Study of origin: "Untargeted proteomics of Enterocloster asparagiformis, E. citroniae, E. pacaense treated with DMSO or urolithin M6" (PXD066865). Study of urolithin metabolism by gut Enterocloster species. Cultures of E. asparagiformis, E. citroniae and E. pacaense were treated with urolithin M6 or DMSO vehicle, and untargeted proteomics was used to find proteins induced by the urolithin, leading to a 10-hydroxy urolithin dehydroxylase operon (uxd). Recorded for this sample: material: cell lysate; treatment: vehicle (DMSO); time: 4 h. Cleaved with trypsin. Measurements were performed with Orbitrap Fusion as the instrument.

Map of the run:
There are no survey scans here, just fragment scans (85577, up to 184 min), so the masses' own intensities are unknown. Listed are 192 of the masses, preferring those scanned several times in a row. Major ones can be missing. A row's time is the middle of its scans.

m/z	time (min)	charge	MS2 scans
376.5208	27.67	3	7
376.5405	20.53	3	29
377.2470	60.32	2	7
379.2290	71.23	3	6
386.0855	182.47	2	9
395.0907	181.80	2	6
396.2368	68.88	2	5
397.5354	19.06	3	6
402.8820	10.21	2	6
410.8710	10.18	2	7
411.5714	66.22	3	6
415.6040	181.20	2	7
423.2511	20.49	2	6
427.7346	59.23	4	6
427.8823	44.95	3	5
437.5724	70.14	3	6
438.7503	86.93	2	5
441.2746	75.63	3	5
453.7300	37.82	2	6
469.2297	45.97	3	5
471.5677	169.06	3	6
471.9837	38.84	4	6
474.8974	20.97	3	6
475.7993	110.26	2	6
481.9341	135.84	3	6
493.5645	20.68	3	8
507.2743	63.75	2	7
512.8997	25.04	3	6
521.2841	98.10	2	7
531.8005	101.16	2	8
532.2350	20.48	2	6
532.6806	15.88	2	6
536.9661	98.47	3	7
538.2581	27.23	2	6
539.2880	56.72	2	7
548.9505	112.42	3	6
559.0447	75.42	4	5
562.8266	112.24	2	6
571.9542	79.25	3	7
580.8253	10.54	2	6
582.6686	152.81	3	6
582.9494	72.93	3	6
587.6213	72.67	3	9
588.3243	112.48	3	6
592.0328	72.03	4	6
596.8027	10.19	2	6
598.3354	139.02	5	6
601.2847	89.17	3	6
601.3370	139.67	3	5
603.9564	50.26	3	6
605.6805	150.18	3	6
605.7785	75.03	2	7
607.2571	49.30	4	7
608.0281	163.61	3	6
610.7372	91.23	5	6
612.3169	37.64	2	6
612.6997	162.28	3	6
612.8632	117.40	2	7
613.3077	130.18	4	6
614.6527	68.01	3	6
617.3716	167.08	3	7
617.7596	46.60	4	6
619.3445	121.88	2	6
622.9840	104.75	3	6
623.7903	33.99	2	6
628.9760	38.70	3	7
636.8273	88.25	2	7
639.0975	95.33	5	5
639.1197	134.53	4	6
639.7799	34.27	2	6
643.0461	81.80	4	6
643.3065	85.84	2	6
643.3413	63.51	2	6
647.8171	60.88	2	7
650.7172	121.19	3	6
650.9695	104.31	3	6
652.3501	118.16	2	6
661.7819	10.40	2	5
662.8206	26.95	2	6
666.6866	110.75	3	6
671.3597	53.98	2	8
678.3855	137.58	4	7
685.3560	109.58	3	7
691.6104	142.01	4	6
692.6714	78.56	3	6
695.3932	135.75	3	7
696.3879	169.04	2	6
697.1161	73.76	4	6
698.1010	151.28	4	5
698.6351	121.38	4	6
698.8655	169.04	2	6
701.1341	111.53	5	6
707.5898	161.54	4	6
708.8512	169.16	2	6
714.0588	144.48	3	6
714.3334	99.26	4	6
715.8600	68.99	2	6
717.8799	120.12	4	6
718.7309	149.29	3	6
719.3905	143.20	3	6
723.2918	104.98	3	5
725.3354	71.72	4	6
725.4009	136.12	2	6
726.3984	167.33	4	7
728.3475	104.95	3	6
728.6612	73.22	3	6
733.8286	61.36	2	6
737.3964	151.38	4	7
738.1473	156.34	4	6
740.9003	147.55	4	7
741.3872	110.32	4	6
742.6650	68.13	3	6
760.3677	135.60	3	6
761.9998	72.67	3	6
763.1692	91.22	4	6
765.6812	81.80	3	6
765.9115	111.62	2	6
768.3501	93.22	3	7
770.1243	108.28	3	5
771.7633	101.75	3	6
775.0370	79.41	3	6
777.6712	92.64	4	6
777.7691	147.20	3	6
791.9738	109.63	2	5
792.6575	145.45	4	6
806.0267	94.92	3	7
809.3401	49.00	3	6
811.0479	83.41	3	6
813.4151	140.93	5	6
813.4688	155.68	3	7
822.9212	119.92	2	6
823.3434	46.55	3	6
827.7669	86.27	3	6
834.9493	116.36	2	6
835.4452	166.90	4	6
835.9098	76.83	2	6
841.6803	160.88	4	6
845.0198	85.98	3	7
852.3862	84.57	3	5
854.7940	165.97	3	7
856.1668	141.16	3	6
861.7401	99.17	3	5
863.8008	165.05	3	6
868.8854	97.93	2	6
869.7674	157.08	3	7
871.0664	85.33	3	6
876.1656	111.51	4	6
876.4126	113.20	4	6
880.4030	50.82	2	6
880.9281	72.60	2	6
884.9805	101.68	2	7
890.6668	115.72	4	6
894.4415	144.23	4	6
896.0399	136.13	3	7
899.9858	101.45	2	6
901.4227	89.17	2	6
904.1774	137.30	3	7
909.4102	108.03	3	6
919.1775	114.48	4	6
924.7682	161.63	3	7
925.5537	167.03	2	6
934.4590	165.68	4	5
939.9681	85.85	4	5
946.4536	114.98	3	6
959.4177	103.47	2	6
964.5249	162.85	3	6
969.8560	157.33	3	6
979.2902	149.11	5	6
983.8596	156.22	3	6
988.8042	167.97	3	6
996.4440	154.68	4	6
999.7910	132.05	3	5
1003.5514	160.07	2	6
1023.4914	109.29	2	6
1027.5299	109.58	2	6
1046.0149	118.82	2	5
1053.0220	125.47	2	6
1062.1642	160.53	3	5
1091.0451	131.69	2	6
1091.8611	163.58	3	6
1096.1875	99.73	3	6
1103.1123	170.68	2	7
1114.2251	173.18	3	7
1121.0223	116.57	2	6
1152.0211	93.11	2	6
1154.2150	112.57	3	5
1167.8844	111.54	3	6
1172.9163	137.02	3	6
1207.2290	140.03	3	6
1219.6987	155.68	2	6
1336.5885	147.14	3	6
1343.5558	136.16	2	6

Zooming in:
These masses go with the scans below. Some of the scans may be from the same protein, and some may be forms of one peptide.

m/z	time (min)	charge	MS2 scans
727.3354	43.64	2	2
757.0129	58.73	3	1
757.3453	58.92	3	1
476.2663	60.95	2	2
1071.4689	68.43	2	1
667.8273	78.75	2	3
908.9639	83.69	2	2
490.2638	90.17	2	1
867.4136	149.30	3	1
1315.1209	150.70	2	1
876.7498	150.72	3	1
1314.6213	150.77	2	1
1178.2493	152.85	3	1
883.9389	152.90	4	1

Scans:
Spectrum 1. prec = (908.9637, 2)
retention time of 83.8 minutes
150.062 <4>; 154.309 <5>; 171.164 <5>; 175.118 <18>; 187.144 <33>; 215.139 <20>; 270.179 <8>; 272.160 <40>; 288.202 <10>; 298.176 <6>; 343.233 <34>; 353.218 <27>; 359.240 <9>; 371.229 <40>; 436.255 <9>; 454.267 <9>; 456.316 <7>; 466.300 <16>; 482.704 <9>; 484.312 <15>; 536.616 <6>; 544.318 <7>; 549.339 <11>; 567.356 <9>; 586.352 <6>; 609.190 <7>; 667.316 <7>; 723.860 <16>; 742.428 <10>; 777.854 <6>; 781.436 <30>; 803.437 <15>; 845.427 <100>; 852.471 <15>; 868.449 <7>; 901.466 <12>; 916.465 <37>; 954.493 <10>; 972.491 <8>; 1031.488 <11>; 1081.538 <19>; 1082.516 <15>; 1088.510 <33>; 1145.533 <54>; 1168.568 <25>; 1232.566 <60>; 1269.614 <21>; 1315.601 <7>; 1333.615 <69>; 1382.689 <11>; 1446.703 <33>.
Putative IDs:
1) TIGVLTSGGDAPGM[Oxidation]NAAIR | 0.98
Protein: ATP-dependent 6-phosphofructokinase (pfkA, A0ABV1D8I4, Enterocloster hominis)
Matched peaks: {"175.118": "y1", "288.202": "y2", "359.240": "y3", "544.318": "y5", "845.427": "y8", "916.465": "y9", "1031.488": "y10", "1088.510": "y11", "1145.533": "y12", "1232.566": "y13", "1333.615": "y14", "667.316": "y14 2+", "1446.703": "y15", "723.860": "y15 2+", "215.139": "b2", "272.160": "b3", "371.229": "b4", "484.312": "b5", "901.466": "b10", "972.491": "b11", "852.471": "y9-CH4SO", "1081.538": "y12-CH4SO", "1168.568": "y13-CH4SO", "1269.614": "y14-CH4SO", "1315.601": "y14-H2O", "353.218": "b4-H2O", "466.300": "b5-H2O", "567.356": "b6-H2O", "954.493": "b11-H2O", "187.144": "a2", "343.233": "a4", "456.316": "a5", "270.179": "int IGV"}

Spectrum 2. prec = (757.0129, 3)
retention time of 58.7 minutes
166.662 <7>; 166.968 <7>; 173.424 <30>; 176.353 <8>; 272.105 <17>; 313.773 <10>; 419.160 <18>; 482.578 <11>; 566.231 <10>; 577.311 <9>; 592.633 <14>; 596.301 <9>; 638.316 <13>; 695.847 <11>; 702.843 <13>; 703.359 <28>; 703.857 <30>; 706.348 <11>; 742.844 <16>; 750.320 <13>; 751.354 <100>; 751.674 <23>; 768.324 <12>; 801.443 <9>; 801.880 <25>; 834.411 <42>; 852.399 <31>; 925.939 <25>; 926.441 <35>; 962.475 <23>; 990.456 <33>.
Putative IDs:
1) C[+58.0055]KEFTTPEGQQQGAEIC[+58.0055]RK | 0.90
Protein: ATP-dependent 6-phosphofructokinase (pfkA, A0ABV1D8I4, Enterocloster hominis)
Matched peaks: {"577.311": "y4", "706.348": "y5", "834.411": "y7", "962.475": "y8", "638.316": "y11 2+", "702.843": "y12 2+", "751.354": "y13 2+", "801.880": "y14 2+", "852.399": "y15 2+", "925.939": "y16 2+", "990.456": "y17 2+", "419.160": "b3", "566.231": "b4", "768.324": "b6", "742.844": "y13-NH3 2+", "272.105": "b2-H2O", "750.320": "b6-H2O", "926.441": "y16 2+ 13C"}

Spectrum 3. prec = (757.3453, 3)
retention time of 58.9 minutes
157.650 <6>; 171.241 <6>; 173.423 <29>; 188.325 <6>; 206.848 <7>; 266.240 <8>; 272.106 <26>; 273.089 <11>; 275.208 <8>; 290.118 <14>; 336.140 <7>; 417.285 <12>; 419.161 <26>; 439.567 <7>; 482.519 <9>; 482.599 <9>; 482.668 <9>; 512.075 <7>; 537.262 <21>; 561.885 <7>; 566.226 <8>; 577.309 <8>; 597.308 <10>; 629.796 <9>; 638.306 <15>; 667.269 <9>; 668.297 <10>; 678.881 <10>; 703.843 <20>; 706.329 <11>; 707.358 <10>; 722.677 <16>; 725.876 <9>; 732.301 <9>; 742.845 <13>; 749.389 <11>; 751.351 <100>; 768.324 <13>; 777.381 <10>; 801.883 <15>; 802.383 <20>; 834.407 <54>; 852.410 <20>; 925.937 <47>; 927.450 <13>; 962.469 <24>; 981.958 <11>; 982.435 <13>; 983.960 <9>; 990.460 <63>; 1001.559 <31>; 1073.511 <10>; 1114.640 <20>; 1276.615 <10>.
Putative IDs:
1) C[+58.0055]KEFTTPEGQQQGAEIC[+58.0055]RK at M+1 | 0.90
Protein: ATP-dependent 6-phosphofructokinase (pfkA, A0ABV1D8I4, Enterocloster hominis)
Matched peaks: {"577.309": "y4", "777.381": "y6", "834.407": "y7", "962.469": "y8", "638.306": "y11 2+", "751.351": "y13 2+", "801.883": "y14 2+", "852.410": "y15 2+", "925.937": "y16 2+", "990.460": "y17 2+", "290.118": "b2", "419.161": "b3", "566.226": "b4", "667.269": "b5", "768.324": "b6", "1073.511": "y9-NH3", "537.262": "y9-NH3 2+", "629.796": "y11-NH3 2+", "742.845": "y13-NH3 2+", "981.958": "y17-NH3 2+", "272.106": "b2-H2O", "273.089": "b2-NH3", "668.297": "int PEGQQQ", "802.383": "y14 2+ 13C"}

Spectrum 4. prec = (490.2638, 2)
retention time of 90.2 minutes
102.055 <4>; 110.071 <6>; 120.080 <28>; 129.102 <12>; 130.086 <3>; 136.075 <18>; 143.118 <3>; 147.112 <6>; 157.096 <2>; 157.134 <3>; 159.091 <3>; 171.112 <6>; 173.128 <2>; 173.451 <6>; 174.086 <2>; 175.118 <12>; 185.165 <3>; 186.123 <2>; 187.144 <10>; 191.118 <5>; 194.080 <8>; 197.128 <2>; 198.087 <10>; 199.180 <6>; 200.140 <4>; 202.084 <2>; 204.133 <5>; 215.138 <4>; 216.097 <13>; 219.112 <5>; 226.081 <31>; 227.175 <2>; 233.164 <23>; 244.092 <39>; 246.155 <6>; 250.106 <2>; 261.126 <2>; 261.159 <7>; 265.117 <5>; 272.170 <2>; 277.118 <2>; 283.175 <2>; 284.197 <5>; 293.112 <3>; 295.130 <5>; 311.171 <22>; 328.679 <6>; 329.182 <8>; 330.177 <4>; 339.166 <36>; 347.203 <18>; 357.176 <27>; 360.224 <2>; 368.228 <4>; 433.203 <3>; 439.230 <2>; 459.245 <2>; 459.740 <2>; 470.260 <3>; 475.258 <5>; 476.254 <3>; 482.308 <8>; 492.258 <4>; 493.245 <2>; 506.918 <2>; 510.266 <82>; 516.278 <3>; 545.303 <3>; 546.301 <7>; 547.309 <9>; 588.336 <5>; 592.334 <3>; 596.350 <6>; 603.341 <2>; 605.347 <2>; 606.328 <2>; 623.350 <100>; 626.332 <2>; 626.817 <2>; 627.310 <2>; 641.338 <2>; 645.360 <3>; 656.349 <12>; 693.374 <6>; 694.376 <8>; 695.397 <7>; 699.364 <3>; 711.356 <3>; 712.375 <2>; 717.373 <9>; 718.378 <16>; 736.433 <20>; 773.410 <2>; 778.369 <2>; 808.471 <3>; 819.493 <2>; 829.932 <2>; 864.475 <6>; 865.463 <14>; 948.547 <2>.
Putative IDs:
1) [Formyl]-GGTILYTAR | 0.80
2) GGT[Formyl]ILYTAR | 0.10
These differ only in where the modification sits.
Protein: ATP-dependent 6-phosphofructokinase (pfkA, A0ABV1D8I4, Enterocloster hominis)
Matched peaks (top candidate): {"175.118": "y1", "246.155": "y2", "347.203": "y3", "510.266": "y4", "623.350": "y5", "736.433": "y6", "244.092": "b3", "357.176": "b4", "470.260": "b5", "330.177": "y3-NH3", "492.258": "y4-H2O", "493.245": "y4-NH3", "606.328": "y5-NH3", "226.081": "b3-H2O", "339.166": "b4-H2O", "216.097": "a3", "329.182": "a4", "187.144": "int TI-CO", "197.128": "int TI-H2O", "199.180": "int IL-CO", "215.138": "int TI", "227.175": "int IL", "265.117": "int YT", "136.075": "imm. Y"}

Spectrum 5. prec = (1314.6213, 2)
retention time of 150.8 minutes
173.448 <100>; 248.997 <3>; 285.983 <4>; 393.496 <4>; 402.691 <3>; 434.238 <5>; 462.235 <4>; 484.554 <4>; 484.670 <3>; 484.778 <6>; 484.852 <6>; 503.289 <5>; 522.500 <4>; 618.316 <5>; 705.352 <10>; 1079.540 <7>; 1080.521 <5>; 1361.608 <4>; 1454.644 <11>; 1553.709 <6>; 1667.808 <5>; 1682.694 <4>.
Putative IDs:
1) GYAGLLEEEIVDMESTSVSDTINR | 0.90
Protein: a variant or close relative of ATP-dependent 6-phosphofructokinase (pfkA, A0ABV1D8I4, Enterocloster hominis)
Matched peaks: {"503.289": "y4", "618.316": "y5", "705.352": "y6", "1079.540": "y10", "1454.644": "y13", "1553.709": "y14", "462.235": "b5", "434.238": "a5"}

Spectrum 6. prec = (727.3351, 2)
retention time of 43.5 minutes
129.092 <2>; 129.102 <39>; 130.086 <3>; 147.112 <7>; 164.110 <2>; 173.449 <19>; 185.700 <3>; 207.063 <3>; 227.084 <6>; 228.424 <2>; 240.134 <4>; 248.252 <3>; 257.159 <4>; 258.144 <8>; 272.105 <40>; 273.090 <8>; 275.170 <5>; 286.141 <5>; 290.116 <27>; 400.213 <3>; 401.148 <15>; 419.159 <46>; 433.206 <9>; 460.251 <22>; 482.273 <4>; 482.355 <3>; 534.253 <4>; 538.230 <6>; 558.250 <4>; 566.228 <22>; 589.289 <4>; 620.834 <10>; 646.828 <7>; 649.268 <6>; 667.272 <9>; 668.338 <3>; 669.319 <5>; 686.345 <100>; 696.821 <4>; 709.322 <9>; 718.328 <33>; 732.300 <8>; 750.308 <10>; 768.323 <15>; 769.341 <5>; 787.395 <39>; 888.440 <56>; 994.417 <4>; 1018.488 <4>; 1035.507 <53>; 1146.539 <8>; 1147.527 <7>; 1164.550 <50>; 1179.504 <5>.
Putative IDs:
1) C[+58.0055]KEFTTPEGQQK | 0.90
Protein: a variant or close relative of ATP-dependent 6-phosphofructokinase (pfkA, A0ABV1D8I4, Enterocloster hominis)
Matched peaks: {"147.112": "y1", "275.170": "y2", "460.251": "y4", "589.289": "y5", "686.345": "y6", "787.395": "y7", "888.440": "y8", "1035.507": "y9", "1164.550": "y10", "646.828": "y11 2+", "290.116": "b2", "419.159": "b3", "566.228": "b4", "667.272": "b5", "768.323": "b6", "994.417": "b8", "1179.504": "b10", "129.102": "y1-H2O", "130.086": "y1-NH3", "257.159": "y2-H2O", "258.144": "y2-NH3", "668.338": "y6-H2O", "669.319": "y6-NH3", "1018.488": "y9-NH3", "1146.539": "y10-H2O", "1147.527": "y10-NH3", "272.105": "b2-H2O", "273.090": "b2-NH3", "401.148": "b3-H2O", "649.268": "b5-H2O", "750.308": "b6-H2O", "538.230": "a4", "718.328": "parent-H2O 2+"}

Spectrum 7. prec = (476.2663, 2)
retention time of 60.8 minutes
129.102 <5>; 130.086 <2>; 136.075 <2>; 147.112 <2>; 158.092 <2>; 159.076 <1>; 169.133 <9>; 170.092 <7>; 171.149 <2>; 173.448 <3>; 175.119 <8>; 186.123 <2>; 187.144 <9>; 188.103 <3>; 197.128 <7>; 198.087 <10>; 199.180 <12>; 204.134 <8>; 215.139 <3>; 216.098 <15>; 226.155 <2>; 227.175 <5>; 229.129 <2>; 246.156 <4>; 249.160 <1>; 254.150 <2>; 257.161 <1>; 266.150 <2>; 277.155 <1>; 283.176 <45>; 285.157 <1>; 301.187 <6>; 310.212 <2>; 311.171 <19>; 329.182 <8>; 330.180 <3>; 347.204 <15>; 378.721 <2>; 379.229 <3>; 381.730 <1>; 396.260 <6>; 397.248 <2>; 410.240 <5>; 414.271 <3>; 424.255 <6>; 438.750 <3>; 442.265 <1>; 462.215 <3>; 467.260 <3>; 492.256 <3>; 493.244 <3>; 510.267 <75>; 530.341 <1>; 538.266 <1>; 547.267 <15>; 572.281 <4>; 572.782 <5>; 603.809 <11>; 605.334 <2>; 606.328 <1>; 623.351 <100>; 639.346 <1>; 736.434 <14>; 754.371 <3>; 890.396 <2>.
Putative IDs:
1) GGTILYTAR | 0.99
Protein: ATP-dependent 6-phosphofructokinase (pfkA, A0ABV1D8I4, Enterocloster hominis)
Matched peaks: {"175.119": "y1", "246.156": "y2", "347.204": "y3", "510.267": "y4", "623.351": "y5", "736.434": "y6", "216.098": "b3", "329.182": "b4", "442.265": "b5", "605.334": "b6", "158.092": "y1-NH3", "229.129": "y2-NH3", "330.180": "y3-NH3", "492.256": "y4-H2O", "493.244": "y4-NH3", "606.328": "y5-NH3", "410.240": "y7-H2O 2+", "438.750": "y8-H2O 2+", "198.087": "b3-H2O", "311.171": "b4-H2O", "424.255": "b5-H2O", "188.103": "a3", "301.187": "a4", "414.271": "a5", "467.260": "parent-H2O 2+", "159.076": "int GT", "187.144": "int TI-CO", "197.128": "int TI-H2O", "199.180": "int IL-CO", "215.139": "int TI", "227.175": "int IL", "249.160": "int LY-CO", "277.155": "int LY", "136.075": "imm. Y"}

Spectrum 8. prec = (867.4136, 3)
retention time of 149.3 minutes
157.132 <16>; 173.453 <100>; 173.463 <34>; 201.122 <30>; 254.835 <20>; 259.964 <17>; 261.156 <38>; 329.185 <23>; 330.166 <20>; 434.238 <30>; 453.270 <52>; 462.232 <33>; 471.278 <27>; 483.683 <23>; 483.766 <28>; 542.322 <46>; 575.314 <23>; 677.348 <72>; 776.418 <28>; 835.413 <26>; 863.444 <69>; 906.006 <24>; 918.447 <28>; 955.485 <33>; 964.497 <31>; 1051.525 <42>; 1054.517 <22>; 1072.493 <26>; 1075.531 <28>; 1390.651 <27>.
Putative IDs:
1) GYAGLLEEEIVDMESTSVSDTINK | 0.90
Protein: ATP-dependent 6-phosphofructokinase (pfkA, A0ABV1D8I4, Enterocloster hominis)
Matched peaks: {"261.156": "y2", "677.348": "y6", "776.418": "y7", "863.444": "y8", "964.497": "y9", "1051.525": "y10", "462.232": "b5", "575.314": "b6", "1075.531": "b10", "330.166": "y6-H2O 2+", "434.238": "a5", "329.185": "int TIN"}

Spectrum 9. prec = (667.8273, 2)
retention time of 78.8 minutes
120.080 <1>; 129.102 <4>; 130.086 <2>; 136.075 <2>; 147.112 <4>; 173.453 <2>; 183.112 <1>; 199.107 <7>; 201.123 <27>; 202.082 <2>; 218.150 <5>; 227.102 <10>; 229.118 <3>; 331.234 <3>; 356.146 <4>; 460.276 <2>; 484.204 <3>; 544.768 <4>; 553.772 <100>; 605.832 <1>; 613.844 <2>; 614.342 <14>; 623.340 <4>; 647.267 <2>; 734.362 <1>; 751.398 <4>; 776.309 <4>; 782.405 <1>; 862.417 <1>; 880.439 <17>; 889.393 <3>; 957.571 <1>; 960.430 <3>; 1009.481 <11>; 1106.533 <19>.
Putative IDs:
1) DIPEEQYEIAK | 0.99
Protein: a variant or close relative of ATP-dependent 6-phosphofructokinase (pfkA, A0ABV1D8I4, Enterocloster hominis)
Matched peaks: {"147.112": "y1", "218.150": "y2", "331.234": "y3", "460.276": "y4", "623.340": "y5", "751.398": "y6", "880.439": "y7", "1009.481": "y8", "1106.533": "y9", "553.772": "y9 2+", "229.118": "b2", "129.102": "y1-H2O", "130.086": "y1-NH3", "544.768": "y9-H2O 2+", "201.123": "a2", "199.107": "int PE-CO", "227.102": "int PE", "356.146": "int PEE", "484.204": "int PEEQ", "647.267": "int PEEQY", "776.309": "int PEEQYE", "136.075": "imm. Y"}

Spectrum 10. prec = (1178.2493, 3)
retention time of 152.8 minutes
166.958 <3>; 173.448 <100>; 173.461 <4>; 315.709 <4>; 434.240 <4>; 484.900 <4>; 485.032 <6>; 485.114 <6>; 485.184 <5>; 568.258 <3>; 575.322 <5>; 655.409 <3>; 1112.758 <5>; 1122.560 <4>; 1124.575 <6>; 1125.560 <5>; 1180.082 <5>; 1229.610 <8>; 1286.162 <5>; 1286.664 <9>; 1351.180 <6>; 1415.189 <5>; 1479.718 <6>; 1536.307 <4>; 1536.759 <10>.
Putative IDs:
1) GYAGLLEEEIVDMESTSVSDTINKGGTILYTAR | 0.60
Protein: ATP-dependent 6-phosphofructokinase (pfkA, A0ABV1D8I4, Enterocloster hominis), if the peptide is right
Matched peaks: {"1122.560": "y21 2+", "1180.082": "y22 2+", "1229.610": "y23 2+", "1286.162": "y24 2+", "1415.189": "y26 2+", "1479.718": "y27 2+", "575.322": "b6", "1286.664": "y24 2+ 13C"}

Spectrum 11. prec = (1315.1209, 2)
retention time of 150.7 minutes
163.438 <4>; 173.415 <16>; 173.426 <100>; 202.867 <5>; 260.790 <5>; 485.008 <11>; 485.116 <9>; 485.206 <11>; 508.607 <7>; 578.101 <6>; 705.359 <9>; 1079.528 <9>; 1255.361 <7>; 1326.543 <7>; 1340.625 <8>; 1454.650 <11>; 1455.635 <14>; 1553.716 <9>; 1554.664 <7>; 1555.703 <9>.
Putative IDs:
1) GYAGLLEEEIVDMESTSVSDTINR at M+1 | 0.60
Protein: a variant or close relative of ATP-dependent 6-phosphofructokinase (pfkA, A0ABV1D8I4, Enterocloster hominis), if the peptide is right
Matched peaks: {"705.359": "y6", "1079.528": "y10", "1454.650": "y13", "1553.716": "y14"}

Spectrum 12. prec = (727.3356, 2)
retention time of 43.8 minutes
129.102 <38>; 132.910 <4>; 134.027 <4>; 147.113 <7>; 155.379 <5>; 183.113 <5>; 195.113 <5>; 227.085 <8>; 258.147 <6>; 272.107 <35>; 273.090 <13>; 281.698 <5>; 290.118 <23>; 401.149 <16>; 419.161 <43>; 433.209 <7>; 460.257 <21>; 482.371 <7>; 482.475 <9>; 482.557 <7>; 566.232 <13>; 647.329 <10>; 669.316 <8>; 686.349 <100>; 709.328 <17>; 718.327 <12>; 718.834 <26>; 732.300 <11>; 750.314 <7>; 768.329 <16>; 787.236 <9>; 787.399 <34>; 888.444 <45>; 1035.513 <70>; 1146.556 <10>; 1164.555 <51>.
Same precursor as scan 6 and at about the same time. Shared peaks include that scan's b6, y1, y4, y6, y7, y8, y9 and y10.
Putative IDs:
1) C[+58.0055]KEFTTPEGQQK | 0.90
Protein: a variant or close relative of ATP-dependent 6-phosphofructokinase (pfkA, A0ABV1D8I4, Enterocloster hominis)
Matched peaks: {"147.113": "y1", "460.257": "y4", "686.349": "y6", "787.399": "y7", "888.444": "y8", "1035.513": "y9", "1164.555": "y10", "290.118": "b2", "419.161": "b3", "566.232": "b4", "768.329": "b6", "129.102": "y1-H2O", "258.147": "y2-NH3", "669.316": "y6-NH3", "1146.556": "y10-H2O", "272.107": "b2-H2O", "273.090": "b2-NH3", "401.149": "b3-H2O", "750.314": "b6-H2O", "134.027": "a1", "718.327": "parent-H2O 2+"}

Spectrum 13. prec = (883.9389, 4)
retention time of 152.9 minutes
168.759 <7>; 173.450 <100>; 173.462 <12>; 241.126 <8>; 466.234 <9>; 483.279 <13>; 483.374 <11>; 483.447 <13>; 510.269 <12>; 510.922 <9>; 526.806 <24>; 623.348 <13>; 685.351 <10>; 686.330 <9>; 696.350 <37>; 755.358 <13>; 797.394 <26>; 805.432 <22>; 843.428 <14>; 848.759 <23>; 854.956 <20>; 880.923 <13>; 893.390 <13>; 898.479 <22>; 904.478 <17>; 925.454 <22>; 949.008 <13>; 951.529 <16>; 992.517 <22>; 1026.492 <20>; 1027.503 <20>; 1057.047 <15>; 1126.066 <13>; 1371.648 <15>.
Putative IDs:
1) GYAGLLEEEIVDMESTSVSDTINKGGTILYTAR | 0.90
Protein: ATP-dependent 6-phosphofructokinase (pfkA, A0ABV1D8I4, Enterocloster hominis)
Matched peaks: {"510.269": "y4", "623.348": "y5", "951.529": "y9", "805.432": "y15 2+", "854.956": "y16 2+", "898.479": "y17 2+", "949.008": "y18 2+", "992.517": "y19 2+", "1057.047": "y20 2+"}

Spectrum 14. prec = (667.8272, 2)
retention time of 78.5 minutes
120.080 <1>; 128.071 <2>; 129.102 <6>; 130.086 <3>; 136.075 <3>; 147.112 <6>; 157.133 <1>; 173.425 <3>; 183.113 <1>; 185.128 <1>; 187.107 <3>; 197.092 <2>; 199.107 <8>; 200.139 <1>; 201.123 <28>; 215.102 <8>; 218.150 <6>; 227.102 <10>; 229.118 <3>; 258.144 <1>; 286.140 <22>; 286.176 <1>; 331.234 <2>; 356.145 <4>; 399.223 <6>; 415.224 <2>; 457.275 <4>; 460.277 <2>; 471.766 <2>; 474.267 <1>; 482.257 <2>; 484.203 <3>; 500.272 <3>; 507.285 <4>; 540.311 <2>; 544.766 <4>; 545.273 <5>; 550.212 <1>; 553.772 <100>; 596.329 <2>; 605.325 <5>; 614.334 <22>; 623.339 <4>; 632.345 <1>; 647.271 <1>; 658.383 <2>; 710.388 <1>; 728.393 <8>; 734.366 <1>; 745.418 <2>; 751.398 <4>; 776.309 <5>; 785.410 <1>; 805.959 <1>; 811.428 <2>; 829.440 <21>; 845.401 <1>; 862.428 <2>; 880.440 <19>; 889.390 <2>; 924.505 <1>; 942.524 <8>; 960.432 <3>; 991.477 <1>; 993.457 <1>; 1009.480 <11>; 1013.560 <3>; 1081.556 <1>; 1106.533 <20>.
The same precursor as scan 9 and at about the same time. The peaks in common include that scan's y3, y4, y5, y6, y7, y8, y9 and y9 2+.
Putative IDs:
1) DIPEEQYEIAK | 0.99
Protein: a variant or close relative of ATP-dependent 6-phosphofructokinase (pfkA, A0ABV1D8I4, Enterocloster hominis)
Matched peaks: {"147.112": "y1", "218.150": "y2", "331.234": "y3", "460.277": "y4", "623.339": "y5", "751.398": "y6", "880.440": "y7", "1009.480": "y8", "1106.533": "y9", "553.772": "y9 2+", "229.118": "b2", "129.102": "y1-H2O", "130.086": "y1-NH3", "200.139": "y2-H2O", "605.325": "y5-H2O", "734.366": "y6-NH3", "862.428": "y7-H2O", "991.477": "y8-H2O", "544.766": "y9-H2O 2+", "201.123": "a2", "157.133": "int IA-CO", "185.128": "int IA", "199.107": "int PE-CO", "227.102": "int PE", "356.145": "int PEE", "484.203": "int PEEQ", "550.212": "int EEQY", "647.271": "int PEEQY", "776.309": "int PEEQYE", "136.075": "imm. Y", "545.273": "y9-H2O 2+ 13C"}

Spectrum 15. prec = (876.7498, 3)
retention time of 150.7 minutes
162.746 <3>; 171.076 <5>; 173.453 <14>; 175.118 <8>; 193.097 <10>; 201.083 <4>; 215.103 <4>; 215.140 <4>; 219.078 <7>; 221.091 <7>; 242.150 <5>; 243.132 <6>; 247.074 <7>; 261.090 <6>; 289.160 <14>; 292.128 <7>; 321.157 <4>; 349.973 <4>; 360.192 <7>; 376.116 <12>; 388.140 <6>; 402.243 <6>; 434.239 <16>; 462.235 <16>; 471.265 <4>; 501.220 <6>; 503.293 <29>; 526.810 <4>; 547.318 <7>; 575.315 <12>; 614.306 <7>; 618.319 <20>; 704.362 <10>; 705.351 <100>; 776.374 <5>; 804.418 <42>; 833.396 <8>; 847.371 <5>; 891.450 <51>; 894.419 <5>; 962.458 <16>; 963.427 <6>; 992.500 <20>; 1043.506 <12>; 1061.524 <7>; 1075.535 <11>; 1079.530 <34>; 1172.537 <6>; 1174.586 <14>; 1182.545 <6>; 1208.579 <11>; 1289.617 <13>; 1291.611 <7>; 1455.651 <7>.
The same neutral mass as scan 5, in a different charge state and at about the same time. Recurring here: scan 5's b5, y4, y5, y6 and y10.
Putative IDs:
1) GYAGLLEEEIVDMESTSVSDTINR | 0.99
Protein: a variant or close relative of ATP-dependent 6-phosphofructokinase (pfkA, A0ABV1D8I4, Enterocloster hominis)
Matched peaks: {"175.118": "y1", "289.160": "y2", "402.243": "y3", "503.293": "y4", "618.319": "y5", "705.351": "y6", "804.418": "y7", "891.450": "y8", "992.500": "y9", "1079.530": "y10", "1208.579": "y11", "221.091": "b2", "292.128": "b3", "462.235": "b5", "575.315": "b6", "704.362": "b7", "833.396": "b8", "962.458": "b9", "1075.535": "b10", "1174.586": "b11", "1289.617": "b12", "1061.524": "y10-H2O", "193.097": "a2", "434.239": "a5", "215.103": "int VD", "215.140": "int TI", "219.078": "int DM-CO", "242.150": "int AGL", "243.132": "int LE", "247.074": "int DM", "261.090": "int ME", "376.116": "int DME", "501.220": "int LEEE"}

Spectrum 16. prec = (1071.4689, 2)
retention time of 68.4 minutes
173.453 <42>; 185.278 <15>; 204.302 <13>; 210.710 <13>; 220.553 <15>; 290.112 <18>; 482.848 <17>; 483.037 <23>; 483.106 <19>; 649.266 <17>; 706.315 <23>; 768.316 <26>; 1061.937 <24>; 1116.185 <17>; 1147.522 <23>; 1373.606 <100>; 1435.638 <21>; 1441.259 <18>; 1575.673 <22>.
Putative IDs:
1) C[+58.0055]KEFTTPEGQQQGAEIC[+58.0055]R at M+1 | 0.60
Protein: ATP-dependent 6-phosphofructokinase (pfkA, A0ABV1D8I4, Enterocloster hominis), if the peptide is right
Matched peaks: {"706.315": "y6", "1147.522": "y10", "1373.606": "y12", "290.112": "b2", "768.316": "b6", "1435.638": "b12", "649.266": "b5-H2O"}

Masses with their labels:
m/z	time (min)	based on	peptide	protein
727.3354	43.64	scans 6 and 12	C[+58.0055]KEFTTPEGQQK	a variant or close relative of pfkA
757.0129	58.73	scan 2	C[+58.0055]KEFTTPEGQQQGAEIC[+58.0055]RK	pfkA
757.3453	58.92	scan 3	C[+58.0055]KEFTTPEGQQQGAEIC[+58.0055]RK at M+1	pfkA
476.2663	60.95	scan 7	GGTILYTAR	pfkA
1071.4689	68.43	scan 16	C[+58.0055]KEFTTPEGQQQGAEIC[+58.0055]R at M+1 (uncertain)	pfkA, if the peptide is right
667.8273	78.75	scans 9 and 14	DIPEEQYEIAK	a variant or close relative of pfkA
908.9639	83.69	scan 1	TIGVLTSGGDAPGM[Oxidation]NAAIR	pfkA
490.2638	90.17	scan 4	[Formyl]-GGTILYTAR (site uncertain)	pfkA
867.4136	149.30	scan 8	GYAGLLEEEIVDMESTSVSDTINK	pfkA
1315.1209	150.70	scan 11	GYAGLLEEEIVDMESTSVSDTINR at M+1 (uncertain)	a variant or close relative of pfkA, if the peptide is right
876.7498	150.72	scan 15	GYAGLLEEEIVDMESTSVSDTINR	a variant or close relative of pfkA
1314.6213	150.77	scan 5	GYAGLLEEEIVDMESTSVSDTINR	a variant or close relative of pfkA
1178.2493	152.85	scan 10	GYAGLLEEEIVDMESTSVSDTINKGGTILYTAR (uncertain)	pfkA, if the peptide is right
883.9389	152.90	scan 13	GYAGLLEEEIVDMESTSVSDTINKGGTILYTAR	pfkA

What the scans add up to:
- Scans 1, 2, 3, 4, 5, 6, 7, 8, 9, 12, 13, 14 and 15: 8 peptides of ATP-dependent 6-phosphofructokinase (pfkA, A0ABV1D8I4, Enterocloster hominis) or of its close relatives. Scans 10, 11 and 16 may belong here too.